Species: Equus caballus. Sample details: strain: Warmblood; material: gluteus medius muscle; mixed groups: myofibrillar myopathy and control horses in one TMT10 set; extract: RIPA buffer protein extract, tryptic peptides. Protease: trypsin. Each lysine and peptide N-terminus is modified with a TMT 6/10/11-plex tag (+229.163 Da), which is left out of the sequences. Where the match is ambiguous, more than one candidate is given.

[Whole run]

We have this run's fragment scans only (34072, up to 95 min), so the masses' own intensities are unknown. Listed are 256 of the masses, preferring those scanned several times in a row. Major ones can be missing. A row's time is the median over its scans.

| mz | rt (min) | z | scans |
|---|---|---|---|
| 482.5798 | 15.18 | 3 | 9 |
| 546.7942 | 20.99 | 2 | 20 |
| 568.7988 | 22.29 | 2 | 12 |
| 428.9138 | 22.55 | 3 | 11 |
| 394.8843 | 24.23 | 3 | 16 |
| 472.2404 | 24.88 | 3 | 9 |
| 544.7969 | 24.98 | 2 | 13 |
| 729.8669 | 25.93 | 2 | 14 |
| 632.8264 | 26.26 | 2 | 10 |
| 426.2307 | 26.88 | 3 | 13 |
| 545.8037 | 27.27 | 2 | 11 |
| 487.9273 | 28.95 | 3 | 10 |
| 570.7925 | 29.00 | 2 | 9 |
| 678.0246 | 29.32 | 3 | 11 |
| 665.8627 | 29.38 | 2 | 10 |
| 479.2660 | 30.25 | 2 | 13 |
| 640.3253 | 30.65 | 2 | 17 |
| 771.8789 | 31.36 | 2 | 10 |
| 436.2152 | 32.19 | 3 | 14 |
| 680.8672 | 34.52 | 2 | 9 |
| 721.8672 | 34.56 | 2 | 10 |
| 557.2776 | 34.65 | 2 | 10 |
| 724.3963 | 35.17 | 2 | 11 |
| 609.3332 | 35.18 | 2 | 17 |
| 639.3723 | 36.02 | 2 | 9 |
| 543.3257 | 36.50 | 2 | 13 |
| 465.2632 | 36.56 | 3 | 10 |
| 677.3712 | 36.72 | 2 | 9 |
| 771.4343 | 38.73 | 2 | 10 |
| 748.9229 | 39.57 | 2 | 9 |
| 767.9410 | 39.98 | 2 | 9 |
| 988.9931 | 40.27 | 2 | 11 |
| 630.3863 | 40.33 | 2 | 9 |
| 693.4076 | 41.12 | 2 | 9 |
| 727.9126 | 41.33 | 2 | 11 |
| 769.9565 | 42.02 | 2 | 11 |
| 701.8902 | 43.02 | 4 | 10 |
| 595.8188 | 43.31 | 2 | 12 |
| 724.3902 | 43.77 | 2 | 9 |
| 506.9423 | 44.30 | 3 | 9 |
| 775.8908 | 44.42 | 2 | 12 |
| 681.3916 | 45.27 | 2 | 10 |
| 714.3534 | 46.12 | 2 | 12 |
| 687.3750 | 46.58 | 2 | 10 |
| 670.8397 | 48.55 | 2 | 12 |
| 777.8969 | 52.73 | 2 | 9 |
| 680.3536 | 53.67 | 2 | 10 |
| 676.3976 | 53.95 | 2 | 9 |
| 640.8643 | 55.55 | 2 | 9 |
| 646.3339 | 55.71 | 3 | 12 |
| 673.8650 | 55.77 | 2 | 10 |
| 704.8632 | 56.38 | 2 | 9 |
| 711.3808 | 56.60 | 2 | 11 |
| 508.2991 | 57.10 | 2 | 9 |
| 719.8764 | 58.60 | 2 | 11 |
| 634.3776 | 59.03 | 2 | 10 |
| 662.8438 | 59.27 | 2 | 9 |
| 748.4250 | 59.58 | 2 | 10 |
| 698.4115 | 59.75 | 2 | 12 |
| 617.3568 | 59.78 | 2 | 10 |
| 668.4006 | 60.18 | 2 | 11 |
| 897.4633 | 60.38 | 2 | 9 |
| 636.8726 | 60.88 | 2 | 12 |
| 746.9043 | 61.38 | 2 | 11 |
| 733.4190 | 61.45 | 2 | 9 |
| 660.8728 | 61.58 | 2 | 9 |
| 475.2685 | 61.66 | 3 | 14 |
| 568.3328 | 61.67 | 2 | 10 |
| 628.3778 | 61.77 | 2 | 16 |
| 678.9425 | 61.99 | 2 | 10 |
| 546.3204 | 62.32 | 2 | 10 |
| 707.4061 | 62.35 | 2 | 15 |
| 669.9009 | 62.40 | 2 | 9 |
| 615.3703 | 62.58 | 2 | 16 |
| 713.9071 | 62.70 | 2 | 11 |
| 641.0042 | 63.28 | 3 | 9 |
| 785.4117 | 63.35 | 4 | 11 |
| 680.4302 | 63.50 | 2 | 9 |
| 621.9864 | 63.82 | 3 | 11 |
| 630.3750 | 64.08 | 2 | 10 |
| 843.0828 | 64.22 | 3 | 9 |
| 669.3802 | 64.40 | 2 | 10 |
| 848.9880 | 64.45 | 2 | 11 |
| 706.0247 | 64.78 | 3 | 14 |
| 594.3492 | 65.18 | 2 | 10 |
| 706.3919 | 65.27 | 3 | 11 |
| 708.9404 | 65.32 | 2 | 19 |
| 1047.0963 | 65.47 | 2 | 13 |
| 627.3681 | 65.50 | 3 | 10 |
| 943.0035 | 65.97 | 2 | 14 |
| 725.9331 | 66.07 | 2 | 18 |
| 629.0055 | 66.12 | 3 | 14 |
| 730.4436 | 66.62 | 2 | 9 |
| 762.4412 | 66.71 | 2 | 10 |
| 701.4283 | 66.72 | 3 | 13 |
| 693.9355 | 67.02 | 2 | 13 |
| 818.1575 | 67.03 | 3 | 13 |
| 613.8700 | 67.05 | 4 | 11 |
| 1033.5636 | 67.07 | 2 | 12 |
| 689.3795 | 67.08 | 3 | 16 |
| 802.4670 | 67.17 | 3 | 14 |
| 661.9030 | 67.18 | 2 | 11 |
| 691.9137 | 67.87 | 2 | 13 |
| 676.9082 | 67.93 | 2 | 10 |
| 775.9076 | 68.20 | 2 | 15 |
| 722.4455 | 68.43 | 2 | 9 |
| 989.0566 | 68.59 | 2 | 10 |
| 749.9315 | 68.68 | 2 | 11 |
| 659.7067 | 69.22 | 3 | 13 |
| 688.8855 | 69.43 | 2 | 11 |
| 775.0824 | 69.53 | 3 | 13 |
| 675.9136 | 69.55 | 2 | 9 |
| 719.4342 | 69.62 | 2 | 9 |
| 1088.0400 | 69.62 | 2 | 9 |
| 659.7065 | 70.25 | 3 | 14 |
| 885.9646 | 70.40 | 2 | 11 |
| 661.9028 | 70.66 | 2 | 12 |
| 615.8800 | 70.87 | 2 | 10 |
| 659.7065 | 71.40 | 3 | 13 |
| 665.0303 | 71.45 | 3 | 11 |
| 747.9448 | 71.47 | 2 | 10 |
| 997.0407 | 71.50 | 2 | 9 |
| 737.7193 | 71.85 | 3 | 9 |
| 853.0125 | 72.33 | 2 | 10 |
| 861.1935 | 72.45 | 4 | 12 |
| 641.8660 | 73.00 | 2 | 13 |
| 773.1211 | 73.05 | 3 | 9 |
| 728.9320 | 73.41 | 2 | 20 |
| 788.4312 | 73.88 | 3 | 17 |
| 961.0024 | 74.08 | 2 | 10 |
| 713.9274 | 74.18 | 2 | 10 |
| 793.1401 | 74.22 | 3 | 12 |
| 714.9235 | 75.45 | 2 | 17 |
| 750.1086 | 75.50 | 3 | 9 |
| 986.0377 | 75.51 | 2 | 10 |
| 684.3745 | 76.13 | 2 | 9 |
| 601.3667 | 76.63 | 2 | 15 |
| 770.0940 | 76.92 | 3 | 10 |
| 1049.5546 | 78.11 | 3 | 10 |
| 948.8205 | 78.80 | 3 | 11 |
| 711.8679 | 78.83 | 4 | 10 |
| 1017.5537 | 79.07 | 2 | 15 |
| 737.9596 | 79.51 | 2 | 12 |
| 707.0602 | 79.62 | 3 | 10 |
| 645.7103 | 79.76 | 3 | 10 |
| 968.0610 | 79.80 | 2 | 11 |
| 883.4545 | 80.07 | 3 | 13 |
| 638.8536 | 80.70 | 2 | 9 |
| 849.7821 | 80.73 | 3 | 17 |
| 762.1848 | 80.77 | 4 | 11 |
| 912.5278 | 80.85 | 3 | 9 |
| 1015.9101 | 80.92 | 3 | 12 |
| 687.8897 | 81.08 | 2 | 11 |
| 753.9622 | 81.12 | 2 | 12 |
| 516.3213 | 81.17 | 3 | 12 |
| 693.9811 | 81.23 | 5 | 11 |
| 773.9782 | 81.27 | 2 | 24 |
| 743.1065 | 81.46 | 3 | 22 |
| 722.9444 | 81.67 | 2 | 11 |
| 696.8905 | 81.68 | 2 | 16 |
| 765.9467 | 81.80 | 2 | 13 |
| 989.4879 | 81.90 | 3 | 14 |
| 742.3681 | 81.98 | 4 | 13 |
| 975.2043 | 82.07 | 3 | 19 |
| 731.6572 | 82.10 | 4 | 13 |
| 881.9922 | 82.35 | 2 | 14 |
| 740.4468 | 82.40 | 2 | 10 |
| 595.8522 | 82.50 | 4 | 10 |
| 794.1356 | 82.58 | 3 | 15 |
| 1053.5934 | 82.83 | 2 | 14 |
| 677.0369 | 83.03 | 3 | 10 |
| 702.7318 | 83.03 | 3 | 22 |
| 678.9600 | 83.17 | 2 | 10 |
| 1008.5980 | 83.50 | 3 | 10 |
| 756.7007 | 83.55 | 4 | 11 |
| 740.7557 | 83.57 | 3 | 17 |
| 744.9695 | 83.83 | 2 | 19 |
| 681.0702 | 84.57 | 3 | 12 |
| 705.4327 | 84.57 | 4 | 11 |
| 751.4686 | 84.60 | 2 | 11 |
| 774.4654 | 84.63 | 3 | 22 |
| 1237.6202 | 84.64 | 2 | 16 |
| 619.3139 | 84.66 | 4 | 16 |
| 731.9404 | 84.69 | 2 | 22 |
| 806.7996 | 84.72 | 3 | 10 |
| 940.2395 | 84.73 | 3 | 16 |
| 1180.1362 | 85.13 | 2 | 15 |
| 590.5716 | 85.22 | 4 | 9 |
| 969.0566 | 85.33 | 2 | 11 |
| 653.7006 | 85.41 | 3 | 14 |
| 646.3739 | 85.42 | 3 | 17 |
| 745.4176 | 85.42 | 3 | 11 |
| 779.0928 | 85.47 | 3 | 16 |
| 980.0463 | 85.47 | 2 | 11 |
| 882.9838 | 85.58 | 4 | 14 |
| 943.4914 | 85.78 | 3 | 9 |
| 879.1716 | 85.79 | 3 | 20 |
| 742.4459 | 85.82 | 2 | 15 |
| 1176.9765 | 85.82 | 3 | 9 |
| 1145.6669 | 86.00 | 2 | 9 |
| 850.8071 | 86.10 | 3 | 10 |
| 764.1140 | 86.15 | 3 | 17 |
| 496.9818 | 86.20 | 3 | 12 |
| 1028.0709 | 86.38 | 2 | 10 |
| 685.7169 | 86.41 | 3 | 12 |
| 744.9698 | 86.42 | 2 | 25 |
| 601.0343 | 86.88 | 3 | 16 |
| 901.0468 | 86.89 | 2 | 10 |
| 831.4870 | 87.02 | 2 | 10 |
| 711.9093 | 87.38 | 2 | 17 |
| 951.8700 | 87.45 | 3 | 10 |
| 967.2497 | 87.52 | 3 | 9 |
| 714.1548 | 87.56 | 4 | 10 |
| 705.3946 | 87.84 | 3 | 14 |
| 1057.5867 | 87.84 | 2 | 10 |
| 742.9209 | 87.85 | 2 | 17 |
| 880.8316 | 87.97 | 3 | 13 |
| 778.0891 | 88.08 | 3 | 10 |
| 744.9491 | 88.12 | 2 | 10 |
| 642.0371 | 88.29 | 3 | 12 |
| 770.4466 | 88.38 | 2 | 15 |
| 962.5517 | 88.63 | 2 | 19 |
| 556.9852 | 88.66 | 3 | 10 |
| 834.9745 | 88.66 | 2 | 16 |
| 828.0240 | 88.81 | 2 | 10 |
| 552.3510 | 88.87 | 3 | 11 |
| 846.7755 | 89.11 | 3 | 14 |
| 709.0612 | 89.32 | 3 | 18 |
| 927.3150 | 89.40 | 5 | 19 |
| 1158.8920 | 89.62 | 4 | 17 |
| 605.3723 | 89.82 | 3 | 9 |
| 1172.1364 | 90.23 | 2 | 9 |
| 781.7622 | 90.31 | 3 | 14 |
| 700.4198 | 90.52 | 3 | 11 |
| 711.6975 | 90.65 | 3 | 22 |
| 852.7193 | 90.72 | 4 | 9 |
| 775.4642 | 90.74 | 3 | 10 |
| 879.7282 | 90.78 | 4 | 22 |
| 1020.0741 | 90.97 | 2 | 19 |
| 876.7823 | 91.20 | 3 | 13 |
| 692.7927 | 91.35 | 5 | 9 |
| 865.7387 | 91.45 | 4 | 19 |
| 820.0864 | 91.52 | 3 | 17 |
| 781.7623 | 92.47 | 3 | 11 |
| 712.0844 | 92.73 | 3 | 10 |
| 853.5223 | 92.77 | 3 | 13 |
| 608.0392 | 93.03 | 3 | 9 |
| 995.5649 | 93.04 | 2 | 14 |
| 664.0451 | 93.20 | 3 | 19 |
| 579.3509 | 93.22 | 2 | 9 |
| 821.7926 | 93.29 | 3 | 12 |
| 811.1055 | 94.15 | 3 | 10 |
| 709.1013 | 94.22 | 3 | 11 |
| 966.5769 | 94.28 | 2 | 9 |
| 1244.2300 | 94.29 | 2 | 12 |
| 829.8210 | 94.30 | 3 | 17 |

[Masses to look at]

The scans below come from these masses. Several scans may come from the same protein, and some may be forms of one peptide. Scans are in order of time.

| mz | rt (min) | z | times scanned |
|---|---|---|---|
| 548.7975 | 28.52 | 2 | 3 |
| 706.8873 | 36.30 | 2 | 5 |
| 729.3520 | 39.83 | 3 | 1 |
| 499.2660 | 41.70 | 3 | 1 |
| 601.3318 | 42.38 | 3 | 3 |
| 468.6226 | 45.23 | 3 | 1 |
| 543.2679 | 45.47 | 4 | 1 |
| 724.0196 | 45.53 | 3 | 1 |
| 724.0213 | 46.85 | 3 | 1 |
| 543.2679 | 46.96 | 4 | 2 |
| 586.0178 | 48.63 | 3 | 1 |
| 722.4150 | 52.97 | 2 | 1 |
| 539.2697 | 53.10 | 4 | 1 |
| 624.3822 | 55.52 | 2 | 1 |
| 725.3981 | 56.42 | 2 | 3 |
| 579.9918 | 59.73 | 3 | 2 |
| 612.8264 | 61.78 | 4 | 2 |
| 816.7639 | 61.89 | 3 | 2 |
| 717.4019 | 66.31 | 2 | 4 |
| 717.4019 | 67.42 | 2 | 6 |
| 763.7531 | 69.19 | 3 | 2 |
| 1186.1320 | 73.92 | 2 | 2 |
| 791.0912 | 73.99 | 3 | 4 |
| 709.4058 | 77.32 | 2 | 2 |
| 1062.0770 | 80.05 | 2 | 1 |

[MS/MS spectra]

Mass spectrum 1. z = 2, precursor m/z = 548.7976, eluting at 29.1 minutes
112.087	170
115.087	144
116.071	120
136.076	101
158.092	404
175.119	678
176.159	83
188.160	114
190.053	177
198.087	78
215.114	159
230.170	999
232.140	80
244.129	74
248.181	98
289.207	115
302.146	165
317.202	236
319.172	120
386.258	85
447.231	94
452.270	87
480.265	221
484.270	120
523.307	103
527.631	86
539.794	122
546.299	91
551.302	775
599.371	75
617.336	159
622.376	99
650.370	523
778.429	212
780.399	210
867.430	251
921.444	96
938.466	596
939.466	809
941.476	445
Assigned peaks: y1 +R 175.119, y2 +G 232.140, y3 +S 319.172, y4 +Q 447.231, y5 +V 546.299, y6 +A 617.336, y7 +Y 780.399, b1 +S 317.202, b2 +Y 480.265, b3 +A 551.302, b4 +V 650.370, b5 +Q 778.429, y1-NH3 158.092, y2-NH3 215.114, y3-NH3 302.146, a1 289.207, a2 452.270, a3 523.307, a4 622.376, precursor-H2O 2+ 539.794, immonium R-NH3 112.087, immonium Y 136.076, intact tag 230.170
Candidate: SYAVQSGR 0.99

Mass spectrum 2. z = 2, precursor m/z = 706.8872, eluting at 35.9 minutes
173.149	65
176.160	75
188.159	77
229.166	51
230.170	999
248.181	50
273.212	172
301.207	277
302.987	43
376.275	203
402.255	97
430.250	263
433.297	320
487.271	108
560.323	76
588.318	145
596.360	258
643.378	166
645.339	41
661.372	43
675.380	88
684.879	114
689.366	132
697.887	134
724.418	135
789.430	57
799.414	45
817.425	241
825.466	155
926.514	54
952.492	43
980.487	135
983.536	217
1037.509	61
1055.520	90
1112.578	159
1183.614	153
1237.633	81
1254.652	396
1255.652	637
Assigned peaks: y1 +K 376.275, y2 +G 433.297, y3 +Y 596.360, y4 +Q 724.418, y5 +T 825.466, y6 +T 926.514, y7 +G 983.536, y8 +E 1112.578, b1 +A 301.207, b2 +E 430.250, b3 +G 487.271, b4 +T 588.318, b5 +T 689.366, b6 +Q 817.425, b7 +Y 980.487, b8 +G 1037.509, b6-H2O 799.414, a1 273.212, a2 402.255, a4 560.323, a5 661.372, a6 789.430, a7 952.492, precursor-H2O 2+ 697.887, intact tag 230.170
Candidate: AEGTTQYGK 0.99

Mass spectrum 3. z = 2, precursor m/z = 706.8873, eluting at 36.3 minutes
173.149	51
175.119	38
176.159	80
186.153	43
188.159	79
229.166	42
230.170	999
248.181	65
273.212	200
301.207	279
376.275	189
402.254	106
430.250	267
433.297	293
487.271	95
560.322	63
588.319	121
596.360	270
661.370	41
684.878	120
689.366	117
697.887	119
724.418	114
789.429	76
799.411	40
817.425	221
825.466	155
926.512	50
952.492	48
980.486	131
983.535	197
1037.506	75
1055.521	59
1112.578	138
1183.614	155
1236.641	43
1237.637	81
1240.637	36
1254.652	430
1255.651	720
Same precursor as scan 2 and at about the same time. Shared peaks include that scan's y1, y2, y3, y4, y5, y6, y7 and y8.
Assigned peaks: y1 +K 376.275, y2 +G 433.297, y3 +Y 596.360, y4 +Q 724.418, y5 +T 825.466, y6 +T 926.512, y7 +G 983.535, y8 +E 1112.578, b1 +A 301.207, b2 +E 430.250, b3 +G 487.271, b4 +T 588.319, b5 +T 689.366, b6 +Q 817.425, b7 +Y 980.486, b8 +G 1037.506, b6-H2O 799.411, a1 273.212, a2 402.254, a4 560.322, a5 661.370, a6 789.429, a7 952.492, precursor-H2O 2+ 697.887, intact tag 230.170
Candidate: AEGTTQYGK 0.99

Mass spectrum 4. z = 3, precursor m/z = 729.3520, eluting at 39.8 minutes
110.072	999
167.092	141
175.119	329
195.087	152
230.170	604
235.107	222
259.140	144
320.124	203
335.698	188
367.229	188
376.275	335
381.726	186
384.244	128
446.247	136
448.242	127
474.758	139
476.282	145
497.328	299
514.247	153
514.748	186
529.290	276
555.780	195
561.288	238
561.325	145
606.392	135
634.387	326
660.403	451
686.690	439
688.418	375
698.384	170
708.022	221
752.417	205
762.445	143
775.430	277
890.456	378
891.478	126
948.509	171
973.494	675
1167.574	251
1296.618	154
Assigned peaks: y1 +R 175.119, y4 +SLT 476.282, y6 +AL 660.403, y7 +D 775.430, y8 +D 890.456, b2 +AM(ox) 448.242, b3 +L 561.325, b4 +H 698.384, y2-NH3 259.140, y9-CH4SO 973.494, y11-CH4SO 1167.574, y12-CH4SO 1296.618, b2-CH4SO 384.244, b3-CH4SO 497.328, b4-CH4SO 634.387, b5-CH4SO 762.445, b7-CH4SO 948.509, precursor-CH4SO 3+ 708.022, immonium H 110.072, intact tag 230.170
Candidate: AM(ox)LHQEGHM(ox)DDALSLTR 0.99

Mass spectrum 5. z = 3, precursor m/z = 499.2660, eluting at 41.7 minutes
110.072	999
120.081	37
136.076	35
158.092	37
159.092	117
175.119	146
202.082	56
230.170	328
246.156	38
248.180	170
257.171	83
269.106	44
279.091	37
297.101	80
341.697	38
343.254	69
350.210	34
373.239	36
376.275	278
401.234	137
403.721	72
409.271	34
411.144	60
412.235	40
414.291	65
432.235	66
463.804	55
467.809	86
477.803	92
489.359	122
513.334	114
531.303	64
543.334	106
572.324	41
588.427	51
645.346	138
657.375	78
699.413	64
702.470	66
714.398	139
Assigned peaks: y1 +R 175.119, y2 +A 246.156, y3 +W 432.235, y4 +V 531.303, y5 +N 645.346, b1 +L 343.254, b2 +A 414.291, b3 +E 543.334, b4 +N 657.375, b5 +G 714.398, y1-NH3 158.092, immonium H 110.072, immonium W 159.092, intact tag 230.170
Candidate: LAENGHNVWAR 0.99

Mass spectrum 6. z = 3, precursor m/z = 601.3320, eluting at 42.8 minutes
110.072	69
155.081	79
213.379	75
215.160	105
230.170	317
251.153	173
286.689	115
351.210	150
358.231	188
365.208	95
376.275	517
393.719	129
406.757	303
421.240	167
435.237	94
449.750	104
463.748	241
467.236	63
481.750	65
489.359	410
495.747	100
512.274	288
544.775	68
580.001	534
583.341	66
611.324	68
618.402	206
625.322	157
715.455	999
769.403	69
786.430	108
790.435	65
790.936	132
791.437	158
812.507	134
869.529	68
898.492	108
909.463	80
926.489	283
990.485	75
Assigned peaks: y1 +K 376.275, y2 +I 489.359, y3 +E 618.402, y4 +P 715.455, y4 2+ 358.231, y5 +P 812.507, y5 2+ 406.757, y6 +G 869.529, b2 2+ +RD 251.153, b4 2+ +VE 365.208, b5 +G 786.430, b5 2+ 393.719, b6 2+ +M(ox) 467.236, b7 +G 990.485, b7 2+ 495.747, b3-NH3 583.341, b5-NH3 769.403, b7-CH4SO 926.489, precursor-CH4SO 3+ 580.001, internal-GP 155.081, intact tag 230.170
Candidate: RDVEGM(ox)GPPEIK 0.99

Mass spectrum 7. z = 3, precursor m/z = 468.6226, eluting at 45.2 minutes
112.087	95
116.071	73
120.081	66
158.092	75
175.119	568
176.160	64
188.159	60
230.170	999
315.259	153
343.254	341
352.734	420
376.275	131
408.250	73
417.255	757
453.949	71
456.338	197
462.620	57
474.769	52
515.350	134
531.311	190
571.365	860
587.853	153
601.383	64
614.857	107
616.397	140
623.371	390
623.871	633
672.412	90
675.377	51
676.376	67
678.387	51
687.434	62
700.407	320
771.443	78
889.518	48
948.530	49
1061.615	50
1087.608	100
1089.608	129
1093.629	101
Assigned peaks: y1 +R 175.119, y4 2+ +ATK 352.734, y5 2+ +E 417.255, y6 +D 948.530, y6 2+ 474.769, y7 +L 1061.615, y7 2+ 531.311, b1 +L 343.254, b2 +L 456.338, b3 +D 571.365, b4 +E 700.407, b5 +A 771.443, y1-NH3 158.092, y2-NH3 515.350, y3-NH3 616.397, y4-NH3 687.434, y5-H2O 2+ 408.250, a1 315.259, a4 672.412, precursor-H2O 3+ 462.620, immonium R-NH3 112.087, intact tag 230.170
Candidate: LLDEATKR 0.99

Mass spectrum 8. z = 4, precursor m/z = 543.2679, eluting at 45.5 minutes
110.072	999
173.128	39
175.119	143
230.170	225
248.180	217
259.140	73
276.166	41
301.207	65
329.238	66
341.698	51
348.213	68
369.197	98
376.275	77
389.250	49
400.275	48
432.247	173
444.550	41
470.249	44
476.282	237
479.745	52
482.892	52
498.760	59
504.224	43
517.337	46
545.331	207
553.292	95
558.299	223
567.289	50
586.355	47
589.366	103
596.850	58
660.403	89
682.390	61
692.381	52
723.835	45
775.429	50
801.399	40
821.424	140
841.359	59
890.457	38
Compared with scan 4, this peptide measures about 15.99 Da lighter. Recurring here: scan 4's y1, y4, y6, y7 and y8. Shifted by that mass: scan 4's b2 to 432.247, b3 to 545.331, b4 to 682.390.
Assigned peaks: y1 +R 175.119, y2 +T 276.166, y3 +L 389.250, y4 +S 476.282, y5 +L 589.366, y6 +A 660.403, y7 +D 775.429, y8 +D 890.457, b1 +A 301.207, b2 +M 432.247, b3 +L 545.331, b4 +H 682.390, b4 2+ 341.698, b6 2+ +QE 470.249, b7 2+ +G 498.760, b8 2+ +H 567.289, b11 3+ +M(ox)DD 504.224, y2-NH3 259.140, a3 517.337, immonium H 110.072, intact tag 230.170
Candidate: AMLHQEGHM(ox)DDALSLTR 0.99

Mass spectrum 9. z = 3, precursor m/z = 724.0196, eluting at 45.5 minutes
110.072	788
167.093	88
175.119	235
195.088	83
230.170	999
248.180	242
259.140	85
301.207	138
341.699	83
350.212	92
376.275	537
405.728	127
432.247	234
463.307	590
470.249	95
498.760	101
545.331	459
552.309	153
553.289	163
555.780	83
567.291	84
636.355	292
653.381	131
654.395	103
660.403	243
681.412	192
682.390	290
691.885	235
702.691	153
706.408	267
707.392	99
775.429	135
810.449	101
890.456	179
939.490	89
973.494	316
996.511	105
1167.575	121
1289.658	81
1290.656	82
Same neutral mass as scan 8, in a different charge state and at about the same time. Shared peaks include scan 8's b4 2+, b6 2+, b7 2+, b8 2+, y1, y6, y7 and y8.
Assigned peaks: y1 +R 175.119, y6 660.403, y7 +D 775.429, y8 +D 890.456, b1 +A 301.207, b2 +M 432.247, b3 +L 545.331, b4 +H 682.390, b4 2+ 341.699, b5 +Q 810.449, b5 2+ 405.728, b6 +E 939.490, b6 2+ 470.249, b7 +G 996.511, b7 2+ 498.760, b8 2+ +H 567.291, y2-NH3 259.140, y9-CH4SO 973.494, y11-CH4SO 1167.575, a4 654.395, precursor-CH4SO 3+ 702.691, internal-GH-CO 167.093, internal-GH 195.088, immonium H 110.072, intact tag 230.170
Candidate: AMLHQEGHM(ox)DDALSLTR 0.99

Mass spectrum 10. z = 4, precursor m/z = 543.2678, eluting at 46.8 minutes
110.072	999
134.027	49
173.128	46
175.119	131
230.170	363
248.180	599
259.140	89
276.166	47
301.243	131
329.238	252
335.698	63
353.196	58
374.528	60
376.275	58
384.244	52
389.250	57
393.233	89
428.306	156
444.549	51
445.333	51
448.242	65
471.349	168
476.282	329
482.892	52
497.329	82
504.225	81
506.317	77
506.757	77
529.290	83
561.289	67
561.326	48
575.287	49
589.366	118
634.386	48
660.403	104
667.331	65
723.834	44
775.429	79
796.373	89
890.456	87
The same precursor as scan 8. A modification may sit on another residue here, which would move the fragments between the two sites. Shared peaks include that scan's y1, y2, y3, y4, y5, y6, y7 and y8.
Assigned peaks: y1 +R 175.119, y2 +T 276.166, y3 +L 389.250, y4 +S 476.282, y5 +L 589.366, y6 +A 660.403, y7 +D 775.429, y8 +D 890.456, b2 +AM(ox) 448.242, b3 +L 561.326, b7 2+ 506.757, b8 2+ +H 575.287, b11 3+ +MDD 504.225, y2-NH3 259.140, y14-H2O 2+ 796.373, b2-CH4SO 384.244, b3-CH4SO 497.329, b4-CH4SO 634.386, immonium H 110.072, intact tag 230.170
Candidate: AM(ox)LHQEGHMDDALSLTR 0.99

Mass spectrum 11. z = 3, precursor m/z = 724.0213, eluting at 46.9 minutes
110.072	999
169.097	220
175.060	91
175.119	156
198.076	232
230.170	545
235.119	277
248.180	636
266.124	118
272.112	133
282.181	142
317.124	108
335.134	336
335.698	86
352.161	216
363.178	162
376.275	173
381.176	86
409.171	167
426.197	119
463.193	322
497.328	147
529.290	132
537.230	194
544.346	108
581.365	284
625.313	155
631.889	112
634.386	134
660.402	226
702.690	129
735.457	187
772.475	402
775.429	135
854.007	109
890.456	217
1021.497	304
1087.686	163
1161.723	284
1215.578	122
Same neutral mass as scan 10, in a different charge state and at about the same time. Recurring here: that scan's y1, y6, y7 and y8.
Assigned peaks: y1 +R 175.119, y6 660.402, y7 +D 775.429, y8 +D 890.456, y9 +M 1021.497, y11 +GH 1215.578, b3-CH4SO 497.328, b4-CH4SO 634.386, precursor-CH4SO 3+ 702.690, immonium H 110.072, intact tag 230.170
Candidate: AM(ox)LHQEGHMDDALSLTR 0.90

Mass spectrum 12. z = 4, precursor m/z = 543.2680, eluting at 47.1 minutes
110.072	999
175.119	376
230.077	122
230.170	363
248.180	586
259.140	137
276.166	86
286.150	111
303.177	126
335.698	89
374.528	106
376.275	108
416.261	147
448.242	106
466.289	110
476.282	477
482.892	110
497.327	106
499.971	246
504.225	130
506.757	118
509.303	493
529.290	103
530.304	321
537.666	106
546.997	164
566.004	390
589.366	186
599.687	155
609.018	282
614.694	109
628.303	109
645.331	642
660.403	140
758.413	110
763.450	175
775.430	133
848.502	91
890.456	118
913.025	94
The same precursor as scan 8, but 2 min later. A modification may sit on another residue here, which would move the fragments between the two sites. Recurring here: that scan's b11 3+, y1, y2, y4, y5, y6, y7 and y8.
Assigned peaks: y1 +R 175.119, y2 +T 276.166, y4 +SL 476.282, y5 +L 589.366, y6 +A 660.403, y7 +D 775.430, y8 +D 890.456, b2 +AM(ox) 448.242, b7 2+ 506.757, b11 3+ 504.225, y2-NH3 259.140, b3-CH4SO 497.327, immonium H 110.072, intact tag 230.170
Candidate: AM(ox)LHQEGHMDDALSLTR 0.98

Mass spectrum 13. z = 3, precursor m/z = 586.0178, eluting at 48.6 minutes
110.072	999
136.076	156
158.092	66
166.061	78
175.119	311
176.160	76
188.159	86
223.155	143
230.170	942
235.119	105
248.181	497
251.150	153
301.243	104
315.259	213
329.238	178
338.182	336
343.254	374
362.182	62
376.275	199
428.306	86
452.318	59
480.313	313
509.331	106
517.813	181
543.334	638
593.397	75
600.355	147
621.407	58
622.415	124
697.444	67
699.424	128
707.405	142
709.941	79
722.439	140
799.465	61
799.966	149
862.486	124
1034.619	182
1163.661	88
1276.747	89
Assigned peaks: y1 +R 175.119, y2 +Y 338.182, y6 1034.619, y6 2+ 517.813, y7 +E 1163.661, y8 +L 1276.747, y9 2+ +H 707.405, b1 +L 343.254, b2 +H 480.313, b3 +L 593.397, b4 +E 722.439, b8 2+ 709.941, y1-NH3 158.092, a1 315.259, a2 452.318, internal-HL-CO 223.155, internal-HL 251.150, internal-EPIK 697.444, immonium H 110.072, immonium Y 136.076, intact tag 230.170
Candidate: LHLEPIKEYR 0.99

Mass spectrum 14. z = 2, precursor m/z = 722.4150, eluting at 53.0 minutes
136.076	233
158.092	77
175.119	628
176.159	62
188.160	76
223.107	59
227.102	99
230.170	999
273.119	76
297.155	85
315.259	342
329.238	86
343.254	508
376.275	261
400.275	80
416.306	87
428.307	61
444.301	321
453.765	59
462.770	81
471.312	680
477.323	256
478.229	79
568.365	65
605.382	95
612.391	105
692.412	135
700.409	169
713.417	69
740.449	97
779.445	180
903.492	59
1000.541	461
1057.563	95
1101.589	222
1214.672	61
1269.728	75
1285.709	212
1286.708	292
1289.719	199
Assigned peaks: y1 +R 175.119, y8 903.492, y9 +P 1000.541, y10 +T 1101.589, b1 +L 343.254, b2 +T 444.301, b4 +PA 612.391, b5 +Q 740.449, b10 1269.728, y1-NH3 158.092, y2-NH3 273.119, a1 315.259, a2 416.306, precursor-H2O 2+ 713.417, internal-PAQ 297.155, intact tag 230.170
Candidate: LTPAQTTLVDR 0.99
Likely co-fragmented peptide: LQPPGPETSSYSSQTK (3+), giving y1 376.275, b2 471.312, y2 477.323, b3 568.365, y3 605.382, y4 692.412, y5 779.445

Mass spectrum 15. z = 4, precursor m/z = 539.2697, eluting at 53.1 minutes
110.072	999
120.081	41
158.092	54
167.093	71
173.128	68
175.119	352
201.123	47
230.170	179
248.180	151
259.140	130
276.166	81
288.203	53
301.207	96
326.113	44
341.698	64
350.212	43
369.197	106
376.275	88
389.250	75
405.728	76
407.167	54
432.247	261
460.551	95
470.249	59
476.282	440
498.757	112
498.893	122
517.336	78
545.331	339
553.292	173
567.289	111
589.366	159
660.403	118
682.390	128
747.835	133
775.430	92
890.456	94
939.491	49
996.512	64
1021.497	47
Compared with scan 9, this peptide measures about 15.99 Da lighter. Recurring here: that scan's b6 2+, b7, b7 2+, b8 2+, y1, y6, y7 and y8.
Assigned peaks: y1 +R 175.119, y2 +T 276.166, y3 +L 389.250, y4 +S 476.282, y5 +L 589.366, y6 +A 660.403, y7 +D 775.430, y8 +D 890.456, y9 +M 1021.497, b1 +A 301.207, b2 +M 432.247, b3 +L 545.331, b4 +H 682.390, b4 2+ 341.698, b5 2+ +Q 405.728, b6 +E 939.491, b6 2+ 470.249, b7 +G 996.512, b7 2+ 498.757, b8 2+ +H 567.289, b10 3+ +MD 460.551, b11 2+ +D 747.835, b11 3+ 498.893, y1-NH3 158.092, y2-NH3 259.140, a3 517.336, internal-LS-CO 173.128, internal-LS 201.123, immonium H 110.072, intact tag 230.170
Candidate: AMLHQEGHMDDALSLTR 0.99

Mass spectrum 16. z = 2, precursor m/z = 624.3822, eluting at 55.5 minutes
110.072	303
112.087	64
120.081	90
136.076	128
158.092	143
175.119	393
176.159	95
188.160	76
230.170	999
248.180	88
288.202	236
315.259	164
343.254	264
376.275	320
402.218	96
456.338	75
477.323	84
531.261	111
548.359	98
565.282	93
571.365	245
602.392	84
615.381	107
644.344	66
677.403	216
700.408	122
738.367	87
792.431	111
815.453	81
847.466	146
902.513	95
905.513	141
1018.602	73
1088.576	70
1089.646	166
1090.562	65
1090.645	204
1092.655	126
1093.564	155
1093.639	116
Against scan 7, the neutral mass is about 156.10 Da lighter. The peaks in common include that scan's b1, b2, b3 and b4. Shifted by that mass: that scan's y6 to 792.431 (y5 here), y7 to 905.513 (y6 here).
Assigned peaks: y1 +K 376.275, y2 +T 477.323, y3 +A 548.359, y4 +E 677.403, y5 +D 792.431, y6 +L 905.513, b1 +L 343.254, b2 +L 456.338, b3 +D 571.365, b4 +E 700.408, a1 315.259, precursor-H2O 2+ 615.381, intact tag 230.170
Candidate: LLDEATK 0.99

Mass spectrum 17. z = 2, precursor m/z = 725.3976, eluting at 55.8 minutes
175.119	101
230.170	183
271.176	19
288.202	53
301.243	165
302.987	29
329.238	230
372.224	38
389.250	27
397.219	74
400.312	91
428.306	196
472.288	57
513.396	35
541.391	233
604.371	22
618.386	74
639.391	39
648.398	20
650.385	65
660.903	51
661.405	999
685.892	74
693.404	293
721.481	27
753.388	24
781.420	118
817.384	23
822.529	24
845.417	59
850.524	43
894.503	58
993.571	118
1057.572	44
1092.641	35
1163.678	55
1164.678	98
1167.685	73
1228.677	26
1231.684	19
Assigned peaks: y1 +R 175.119, y2 +I 288.202, y3 +T 389.250, b1 +V 329.238, b2 +V 428.306, b3 +L 541.391, y2-NH3 271.176, y3-NH3 372.224, y4-CH4SO 472.288, y7-CH4SO 845.417, y9-CH4SO 1057.572, b5-CH4SO 721.481, b6-CH4SO 850.524, a1 301.243, a2 400.312, a3 513.396, precursor-CH4SO 2+ 693.404, intact tag 230.170
Candidate: VVLPM(ox)EM(ox)TIR 0.99

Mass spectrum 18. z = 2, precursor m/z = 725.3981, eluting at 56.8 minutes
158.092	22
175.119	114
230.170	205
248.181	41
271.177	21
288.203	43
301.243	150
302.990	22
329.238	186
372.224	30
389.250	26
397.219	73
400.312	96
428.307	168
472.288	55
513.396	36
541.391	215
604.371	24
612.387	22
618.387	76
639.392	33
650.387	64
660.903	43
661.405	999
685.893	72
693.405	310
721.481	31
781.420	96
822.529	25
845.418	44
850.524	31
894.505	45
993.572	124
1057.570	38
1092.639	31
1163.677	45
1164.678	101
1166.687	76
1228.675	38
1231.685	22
Same precursor as scan 17. The peaks in common include that scan's b1, b2, b3, y1, y2 and y3.
Assigned peaks: y1 +R 175.119, y2 +I 288.203, y3 +T 389.250, b1 +V 329.238, b2 +V 428.307, b3 +L 541.391, y1-NH3 158.092, y2-NH3 271.177, y3-NH3 372.224, y4-CH4SO 472.288, y7-CH4SO 845.418, y9-CH4SO 1057.570, b5-CH4SO 721.481, b6-CH4SO 850.524, a1 301.243, a2 400.312, a3 513.396, precursor-CH4SO 2+ 693.405, intact tag 230.170
Candidate: VVLPM(ox)EM(ox)TIR 0.99

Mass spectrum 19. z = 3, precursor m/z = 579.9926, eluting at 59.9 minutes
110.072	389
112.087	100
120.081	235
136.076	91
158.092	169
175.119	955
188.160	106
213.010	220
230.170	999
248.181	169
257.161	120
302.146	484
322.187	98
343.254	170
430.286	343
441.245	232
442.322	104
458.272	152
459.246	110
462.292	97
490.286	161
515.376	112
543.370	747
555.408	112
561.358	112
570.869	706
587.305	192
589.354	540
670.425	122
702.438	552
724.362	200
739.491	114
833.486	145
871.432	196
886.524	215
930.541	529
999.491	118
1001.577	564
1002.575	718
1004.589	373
Assigned peaks: y1 +R 175.119, y2 +F 322.187, y3 +H 459.246, y4 +Q 587.305, y5 +H 724.362, y6 +F 871.432, y7 +Q 999.491, b1 +L 343.254, b2 +S 430.286, b3 +L 543.370, b5 +PV 739.491, y1-NH3 158.092, a3 515.376, immonium H 110.072, immonium R-NH3 112.087, immonium F 120.081, intact tag 230.170
Candidate: LSLPVQFHQHFR 0.99

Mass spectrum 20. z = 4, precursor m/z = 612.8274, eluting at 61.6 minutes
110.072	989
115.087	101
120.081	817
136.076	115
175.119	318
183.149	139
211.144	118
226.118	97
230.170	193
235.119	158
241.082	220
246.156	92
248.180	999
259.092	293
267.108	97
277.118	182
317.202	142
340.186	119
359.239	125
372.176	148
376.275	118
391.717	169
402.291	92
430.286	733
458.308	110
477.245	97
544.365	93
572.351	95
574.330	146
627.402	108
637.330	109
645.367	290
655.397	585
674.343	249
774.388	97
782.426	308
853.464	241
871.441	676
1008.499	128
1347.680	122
Assigned peaks: y1 +R 175.119, y2 +A 246.156, y5 +YEV 637.330, y6 +H 774.388, y7 +P 871.441, y8 +H 1008.499, y11 +PLE 1347.680, y11 2+ 674.343, b1 +S 317.202, b2 +L 430.286, b4 +PQ 655.397, a2 402.291, a4 627.402, internal-LP-CO 183.149, internal-LP 211.144, internal-PQ 226.118, internal-HP 235.119, internal-EH 267.108, internal-FE 277.118, internal-PLE 340.186, internal-HPH 372.176, internal-PLEH 477.245, immonium H 110.072, immonium F 120.081, immonium Y 136.076, intact tag 230.170
Candidate: SLPQFEAVPLEHPHYEVAR 0.99

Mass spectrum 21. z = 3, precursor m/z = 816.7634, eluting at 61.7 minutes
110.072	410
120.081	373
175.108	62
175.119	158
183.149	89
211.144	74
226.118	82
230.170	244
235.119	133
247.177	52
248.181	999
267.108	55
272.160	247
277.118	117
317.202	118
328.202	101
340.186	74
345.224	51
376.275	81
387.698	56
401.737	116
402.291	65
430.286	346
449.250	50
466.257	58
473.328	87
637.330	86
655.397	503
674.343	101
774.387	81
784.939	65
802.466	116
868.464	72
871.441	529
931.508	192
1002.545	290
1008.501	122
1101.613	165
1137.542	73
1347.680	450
The same neutral mass as scan 20, at another charge and at about the same time. Shared peaks include scan 20's b4, y1, y5, y6, y7, y8, y11 and y11 2+.
Assigned peaks: y1 +R 175.119, y3 +VA 345.224, y5 +YE 637.330, y6 +H 774.387, y6 2+ 387.698, y7 +P 871.441, y8 +H 1008.501, y9 +E 1137.542, y11 +PL 1347.680, y11 2+ 674.343, b1 +S 317.202, b2 +L 430.286, b4 +PQ 655.397, b5 +F 802.466, b6 +E 931.508, b7 +A 1002.545, b8 +V 1101.613, y3-NH3 328.202, a2 402.291, internal-LP-CO 183.149, internal-LP 211.144, internal-PQ 226.118, internal-HP 235.119, internal-EH 267.108, internal-FE 277.118, internal-PLE 340.186, immonium H 110.072, immonium F 120.081, intact tag 230.170
Candidate: SLPQFEAVPLEHPHYEVAR 0.99

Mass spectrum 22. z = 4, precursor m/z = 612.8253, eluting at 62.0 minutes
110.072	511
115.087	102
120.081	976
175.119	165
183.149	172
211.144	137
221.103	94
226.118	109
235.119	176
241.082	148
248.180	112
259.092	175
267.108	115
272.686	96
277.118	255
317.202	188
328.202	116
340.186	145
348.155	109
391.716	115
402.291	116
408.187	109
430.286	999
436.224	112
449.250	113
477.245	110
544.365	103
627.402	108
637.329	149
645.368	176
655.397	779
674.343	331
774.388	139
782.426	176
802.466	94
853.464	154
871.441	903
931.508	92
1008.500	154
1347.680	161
Same neutral mass as scan 21, in a different charge state and at about the same time. Shared peaks include scan 21's b6, y1, y5, y6, y7, y8, y11 and y11 2+.
Assigned peaks: y1 +R 175.119, y5 637.329, y6 +H 774.388, y7 +P 871.441, y7 2+ 436.224, y8 +H 1008.500, y11 +PLE 1347.680, y11 2+ 674.343, b1 +S 317.202, b2 +L 430.286, b4 +PQ 655.397, b5 +F 802.466, b6 +E 931.508, a2 402.291, a4 627.402, internal-LP-CO 183.149, internal-LP 211.144, internal-PQ 226.118, internal-HP 235.119, internal-EH 267.108, internal-FE 277.118, internal-PLE 340.186, internal-FEA 348.155, internal-PLEH 477.245, immonium H 110.072, immonium F 120.081
Candidate: SLPQFEAVPLEHPHYEVAR 0.99

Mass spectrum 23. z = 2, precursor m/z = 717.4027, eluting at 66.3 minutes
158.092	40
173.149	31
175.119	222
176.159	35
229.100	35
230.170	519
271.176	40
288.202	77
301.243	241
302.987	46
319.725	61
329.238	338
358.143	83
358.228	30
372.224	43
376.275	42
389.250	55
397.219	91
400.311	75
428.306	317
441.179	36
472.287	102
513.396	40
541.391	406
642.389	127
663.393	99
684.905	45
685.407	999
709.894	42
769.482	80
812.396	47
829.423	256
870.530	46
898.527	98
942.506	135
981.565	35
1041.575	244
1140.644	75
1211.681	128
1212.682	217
Relative to scan 17, the neutral mass is about 15.99 Da lighter. Shared peaks include scan 17's b1, b2, b3, y1, y2 and y3.
Assigned peaks: y1 +R 175.119, y2 +I 288.202, y3 +T 389.250, b1 +V 329.238, b2 +V 428.306, b3 +L 541.391, b5 +PM 769.482, b6 +E 898.527, y1-NH3 158.092, y2-NH3 271.176, y3-NH3 372.224, y4-CH4SO 472.287, y7-CH4SO 829.423, y8-CH4SO 942.506, y9-CH4SO 1041.575, b7-CH4SO 981.565, a1 301.243, a2 400.311, a3 513.396, a6 870.530, precursor-CH4SO 2+ 685.407, internal-PME 358.143, intact tag 230.170
Candidate: VVLPMEM(ox)TIR 0.98

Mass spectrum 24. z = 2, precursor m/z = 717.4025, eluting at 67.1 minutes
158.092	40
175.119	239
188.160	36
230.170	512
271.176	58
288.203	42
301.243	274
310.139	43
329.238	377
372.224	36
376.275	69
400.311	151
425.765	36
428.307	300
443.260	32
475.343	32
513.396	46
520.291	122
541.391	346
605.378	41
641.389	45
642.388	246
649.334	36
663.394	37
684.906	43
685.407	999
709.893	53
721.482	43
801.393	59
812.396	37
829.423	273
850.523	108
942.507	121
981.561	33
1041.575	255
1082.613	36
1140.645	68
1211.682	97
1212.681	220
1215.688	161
The same precursor as scan 23. A modification may sit on another residue here, which would move the fragments between the two sites. Shared peaks include that scan's b1, b2, b3, y1 and y2.
Assigned peaks: y1 +R 175.119, y2 +I 288.203, y4 +MT 520.291, y5 +E 649.334, b1 +V 329.238, b2 +V 428.307, b3 +L 541.391, y1-NH3 158.092, y2-NH3 271.176, y3-NH3 372.224, y7-CH4SO 829.423, y8-CH4SO 942.507, y9-CH4SO 1041.575, b5-CH4SO 721.482, b6-CH4SO 850.523, b7-CH4SO 981.561, b8-CH4SO 1082.613, a1 301.243, a2 400.311, a3 513.396, precursor-CH4SO 2+ 685.407, intact tag 230.170
Candidate: VVLPM(ox)EMTIR 0.99

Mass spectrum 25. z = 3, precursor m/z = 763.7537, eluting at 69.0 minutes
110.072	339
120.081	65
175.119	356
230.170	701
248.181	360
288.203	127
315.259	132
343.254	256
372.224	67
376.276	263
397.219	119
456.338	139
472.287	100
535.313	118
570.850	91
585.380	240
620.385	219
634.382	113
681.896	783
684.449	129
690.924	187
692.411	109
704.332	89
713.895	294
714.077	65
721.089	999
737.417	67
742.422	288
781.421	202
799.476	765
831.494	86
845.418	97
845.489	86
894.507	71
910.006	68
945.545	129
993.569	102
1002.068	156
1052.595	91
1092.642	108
Assigned peaks: y1 +R 175.119, y2 +I 288.203, b1 +L 343.254, b2 +L 456.338, b3 +E 585.380, b4 +V 684.449, b5 +D 799.476, b7 2+ +NR 535.313, b9 2+ +VV 634.382, b10 2+ +L 690.924, y3-NH3 372.224, y4-CH4SO 472.287, y7-CH4SO 845.418, b7-NH3 1052.595, a1 315.259, precursor-CH4SO 3+ 742.422, intact tag 230.170
Candidate: LLEVDNRVVLPM(ox)EM(ox)TIR 0.99

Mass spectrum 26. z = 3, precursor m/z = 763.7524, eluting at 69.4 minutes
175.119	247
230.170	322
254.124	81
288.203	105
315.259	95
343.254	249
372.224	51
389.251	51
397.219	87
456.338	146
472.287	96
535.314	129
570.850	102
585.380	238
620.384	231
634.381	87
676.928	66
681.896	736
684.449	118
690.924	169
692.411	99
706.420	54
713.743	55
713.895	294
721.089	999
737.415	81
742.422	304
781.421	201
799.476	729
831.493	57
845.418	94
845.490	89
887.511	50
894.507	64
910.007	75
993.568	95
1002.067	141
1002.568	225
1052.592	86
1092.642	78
The same precursor as scan 25 and at about the same time. Recurring here: that scan's b3, b4, b5, b7 2+, b9 2+, b10 2+, y1 and y2.
Assigned peaks: y1 +R 175.119, y2 +I 288.203, y3 +T 389.251, b1 +L 343.254, b2 +L 456.338, b3 +E 585.380, b4 +V 684.449, b5 +D 799.476, b7 2+ +NR 535.314, b9 2+ +VV 634.381, b10 2+ +L 690.924, y3-NH3 372.224, y4-CH4SO 472.287, y7-CH4SO 845.418, b7-NH3 1052.592, a1 315.259, precursor-CH4SO 3+ 742.422, intact tag 230.170
Candidate: LLEVDNRVVLPM(ox)EM(ox)TIR 0.99

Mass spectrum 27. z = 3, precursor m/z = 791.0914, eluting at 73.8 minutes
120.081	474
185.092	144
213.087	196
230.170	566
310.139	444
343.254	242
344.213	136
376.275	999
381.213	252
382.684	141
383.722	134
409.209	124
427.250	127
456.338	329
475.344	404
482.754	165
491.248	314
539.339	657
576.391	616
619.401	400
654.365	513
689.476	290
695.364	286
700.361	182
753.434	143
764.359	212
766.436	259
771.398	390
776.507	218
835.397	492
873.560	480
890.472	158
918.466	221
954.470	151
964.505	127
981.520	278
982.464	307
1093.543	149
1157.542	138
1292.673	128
Assigned peaks: y1 +K 376.275, y2 +V 475.344, y3 +T 576.391, y4 +L 689.476, y5 +S 776.507, y6 +P 873.560, b1 +I 343.254, b2 +L 456.338, b3 +Y 619.401, b4 +M(ox) 766.436, b7 +M(ox)DE 1157.542, b6-CH4SO 964.505, b7-CH4SO 1093.543, intact tag 230.170
Candidate: ILYM(ox)M(ox)DEINNPSLTVK 0.99

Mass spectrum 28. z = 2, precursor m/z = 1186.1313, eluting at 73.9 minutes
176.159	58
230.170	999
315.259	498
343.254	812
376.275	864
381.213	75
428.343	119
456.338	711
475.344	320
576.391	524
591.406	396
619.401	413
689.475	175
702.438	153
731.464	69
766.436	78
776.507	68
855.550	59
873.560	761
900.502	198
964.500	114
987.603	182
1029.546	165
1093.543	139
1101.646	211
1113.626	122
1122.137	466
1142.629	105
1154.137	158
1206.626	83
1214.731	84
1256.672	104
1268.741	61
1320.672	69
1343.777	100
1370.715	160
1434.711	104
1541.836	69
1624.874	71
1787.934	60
The same neutral mass as scan 27, at another charge and at about the same time. The peaks in common include scan 27's b3, b4, y1, y2, y3, y4, y5 and y6.
Assigned peaks: y1 +K 376.275, y2 +V 475.344, y3 +T 576.391, y4 +L 689.475, y5 +S 776.507, y6 +P 873.560, y7 +N 987.603, y8 +N 1101.646, y9 +I 1214.731, y10 +E 1343.777, b1 +I 343.254, b2 +L 456.338, b3 +Y 619.401, b4 +M(ox) 766.436, y6-H2O 855.550, y12-CH4SO 1541.836, b4-CH4SO 702.438, b6-CH4SO 964.500, b7-CH4SO 1093.543, b8-CH4SO 1206.626, b9-CH4SO 1320.672, b10-CH4SO 1434.711, a1 315.259, a2 428.343, a3 591.406, precursor-CH4SO 2+ 1154.137, intact tag 230.170
Candidate: ILYM(ox)M(ox)DEINNPSLTVK 0.99

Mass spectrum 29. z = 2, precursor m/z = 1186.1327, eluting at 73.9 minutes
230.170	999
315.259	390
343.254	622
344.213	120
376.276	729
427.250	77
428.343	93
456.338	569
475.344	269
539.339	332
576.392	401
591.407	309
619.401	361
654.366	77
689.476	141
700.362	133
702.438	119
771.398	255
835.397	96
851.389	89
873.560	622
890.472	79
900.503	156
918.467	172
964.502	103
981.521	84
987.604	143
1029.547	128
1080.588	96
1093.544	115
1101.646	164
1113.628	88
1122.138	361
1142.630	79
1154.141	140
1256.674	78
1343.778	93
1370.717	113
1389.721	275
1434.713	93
Same neutral mass as scan 27, at another charge and at about the same time. Recurring here: scan 27's b1, b2, b3, y1, y2, y3, y4 and y6.
Assigned peaks: y1 +K 376.276, y2 +V 475.344, y3 +T 576.392, y4 +L 689.476, y6 +PS 873.560, y7 +N 987.604, y8 +N 1101.646, y10 +EI 1343.778, b1 +I 343.254, b2 +L 456.338, b3 +Y 619.401, b4-CH4SO 702.438, b6-CH4SO 964.502, b7-CH4SO 1093.544, b10-CH4SO 1434.713, a1 315.259, a2 428.343, a3 591.407, precursor-CH4SO 2+ 1154.141, intact tag 230.170
Candidate: ILYM(ox)M(ox)DEINNPSLTVK 0.99

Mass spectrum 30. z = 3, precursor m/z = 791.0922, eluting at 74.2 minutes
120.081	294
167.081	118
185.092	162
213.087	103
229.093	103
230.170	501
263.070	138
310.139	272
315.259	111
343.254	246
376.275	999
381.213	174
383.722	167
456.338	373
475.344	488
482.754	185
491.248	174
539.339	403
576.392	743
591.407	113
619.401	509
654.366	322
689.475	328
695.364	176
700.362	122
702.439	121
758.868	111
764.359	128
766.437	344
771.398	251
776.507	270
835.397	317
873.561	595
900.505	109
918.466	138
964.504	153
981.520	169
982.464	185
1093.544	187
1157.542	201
Same precursor as scan 27 and at about the same time. Recurring here: that scan's b4, b7, y1, y2, y3, y4, y5 and y6.
Assigned peaks: y1 +K 376.275, y2 +V 475.344, y3 +T 576.392, y4 +L 689.475, y5 +S 776.507, y6 +P 873.561, b1 +I 343.254, b2 +L 456.338, b3 +Y 619.401, b4 +M(ox) 766.437, b7 +M(ox)DE 1157.542, b4-CH4SO 702.439, b6-CH4SO 964.504, b7-CH4SO 1093.544, a1 315.259, a3 591.407, internal-PS-H2O 167.081, internal-PS 185.092, internal-NN 229.093, internal-M(ox)D 263.070, intact tag 230.170
Candidate: ILYM(ox)M(ox)DEINNPSLTVK 0.99

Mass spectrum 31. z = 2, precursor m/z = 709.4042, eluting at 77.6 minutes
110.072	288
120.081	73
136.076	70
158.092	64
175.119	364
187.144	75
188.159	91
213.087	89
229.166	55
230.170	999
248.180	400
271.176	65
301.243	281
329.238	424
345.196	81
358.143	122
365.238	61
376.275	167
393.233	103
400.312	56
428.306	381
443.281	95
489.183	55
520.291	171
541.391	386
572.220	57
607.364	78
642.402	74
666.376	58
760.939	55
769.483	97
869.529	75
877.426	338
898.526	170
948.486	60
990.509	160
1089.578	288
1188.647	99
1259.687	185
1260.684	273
Compared with scan 24, this peptide measures about 16.00 Da lighter. The peaks in common include that scan's b1, b2, b3, y1 and y4.
Assigned peaks: y1 +R 175.119, y4 +MTI 520.291, y7 +PME 877.426, y8 +L 990.509, y9 +V 1089.578, b1 +V 329.238, b2 +V 428.306, b3 +L 541.391, b5 +PM 769.483, b6 +E 898.526, y1-NH3 158.092, y2-NH3 271.176, a1 301.243, a2 400.312, internal-PME 358.143, internal-PMEM 489.183, intact tag 230.170
Candidate: VVLPMEMTIR 0.99

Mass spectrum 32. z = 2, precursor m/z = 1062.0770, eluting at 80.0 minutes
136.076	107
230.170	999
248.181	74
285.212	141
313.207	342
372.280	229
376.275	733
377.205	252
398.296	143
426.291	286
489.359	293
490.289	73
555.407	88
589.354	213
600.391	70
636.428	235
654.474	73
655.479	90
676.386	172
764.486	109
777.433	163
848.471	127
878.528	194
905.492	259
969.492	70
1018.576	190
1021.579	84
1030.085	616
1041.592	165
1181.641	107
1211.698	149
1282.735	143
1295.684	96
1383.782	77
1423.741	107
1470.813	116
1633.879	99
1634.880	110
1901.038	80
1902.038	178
Assigned peaks: y1 +K 376.275, y2 +I 489.359, y3 +F 636.428, y4 +Q 764.486, y5 +N 878.528, y6 +Y 1041.592, y8 +GL 1211.698, y9 +A 1282.735, y10 +T 1383.782, y11 +S 1470.813, y12 +Y 1633.879, b1 +M(ox) 377.205, b2 +I 490.289, b7 969.492, b2-CH4SO 426.291, b3-CH4SO 589.354, b4-CH4SO 676.386, b5-CH4SO 777.433, b6-CH4SO 848.471, b7-CH4SO 905.492, b8-CH4SO 1018.576, b9-CH4SO 1181.641, b10-CH4SO 1295.684, b11-CH4SO 1423.741, precursor-CH4SO 2+ 1030.085, immonium Y 136.076, intact tag 230.170, y12 isotope 1634.880
Candidate: M(ox)IYSTAGLYNQFIK 0.99

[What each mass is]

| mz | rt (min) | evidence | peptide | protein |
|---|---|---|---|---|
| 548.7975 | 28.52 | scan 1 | SYAVQSGR | RYR1 |
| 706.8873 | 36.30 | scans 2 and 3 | AEGTTQYGK | RYR1 |
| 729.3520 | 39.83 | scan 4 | AM(ox)LHQEGHM(ox)DDALSLTR | RYR1 |
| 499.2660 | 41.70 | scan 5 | LAENGHNVWAR | RYR1 |
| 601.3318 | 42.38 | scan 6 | RDVEGM(ox)GPPEIK | RYR1 |
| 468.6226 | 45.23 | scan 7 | LLDEATKR | RYR1 |
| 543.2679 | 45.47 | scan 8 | AMLHQEGHM(ox)DDALSLTR | RYR1 |
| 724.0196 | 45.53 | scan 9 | AMLHQEGHM(ox)DDALSLTR | RYR1 |
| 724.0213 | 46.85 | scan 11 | AM(ox)LHQEGHMDDALSLTR | RYR1 |
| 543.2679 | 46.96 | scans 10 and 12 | AM(ox)LHQEGHMDDALSLTR | RYR1 |
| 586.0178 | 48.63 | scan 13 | LHLEPIKEYR | RYR1 |
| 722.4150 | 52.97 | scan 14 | LTPAQTTLVDR | RYR1 |
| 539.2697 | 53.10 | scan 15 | AMLHQEGHMDDALSLTR | RYR1 |
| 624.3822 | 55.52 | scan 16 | LLDEATK | RYR1 |
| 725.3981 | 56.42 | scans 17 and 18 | VVLPM(ox)EM(ox)TIR | MT-CO2 |
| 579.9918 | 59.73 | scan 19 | LSLPVQFHQHFR | RYR1 |
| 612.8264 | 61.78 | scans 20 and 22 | SLPQFEAVPLEHPHYEVAR | RYR1 |
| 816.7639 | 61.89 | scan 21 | SLPQFEAVPLEHPHYEVAR | RYR1 |
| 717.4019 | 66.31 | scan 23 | VVLPMEM(ox)TIR | MT-CO2 |
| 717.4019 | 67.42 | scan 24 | VVLPM(ox)EMTIR | MT-CO2 |
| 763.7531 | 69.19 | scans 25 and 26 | LLEVDNRVVLPM(ox)EM(ox)TIR | MT-CO2 |
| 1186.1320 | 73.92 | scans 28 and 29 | ILYM(ox)M(ox)DEINNPSLTVK | MT-CO2 |
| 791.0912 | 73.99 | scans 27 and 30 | ILYM(ox)M(ox)DEINNPSLTVK | MT-CO2 |
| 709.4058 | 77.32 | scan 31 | VVLPMEMTIR | MT-CO2 |
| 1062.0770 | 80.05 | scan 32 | M(ox)IYSTAGLYNQFIK | RYR1 |

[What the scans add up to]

- Scans 1, 2, 3, 4, 5, 6, 7, 8, 9, 10, 11, 12, 13, 14, 15, 16, 19, 20, 21, 22 and 32: 12 peptides of Ryanodine receptor 1 (RYR1, A0A3Q2ID92). These scans cover residues 329-340, 376-392, 403-416, 653-661, 821-830, 977-998, 1026-1033, 1080-1087, 1241-1259 and 1291-1302 of its 5038 residues.
- Scans 17, 18, 23, 24, 25, 26, 27, 28, 29, 30 and 31: 3 peptides of Cytochrome c oxidase subunit 2 (MT-CO2, P48660). These scans cover residues 83-98 and 135-151 of its 227 residues.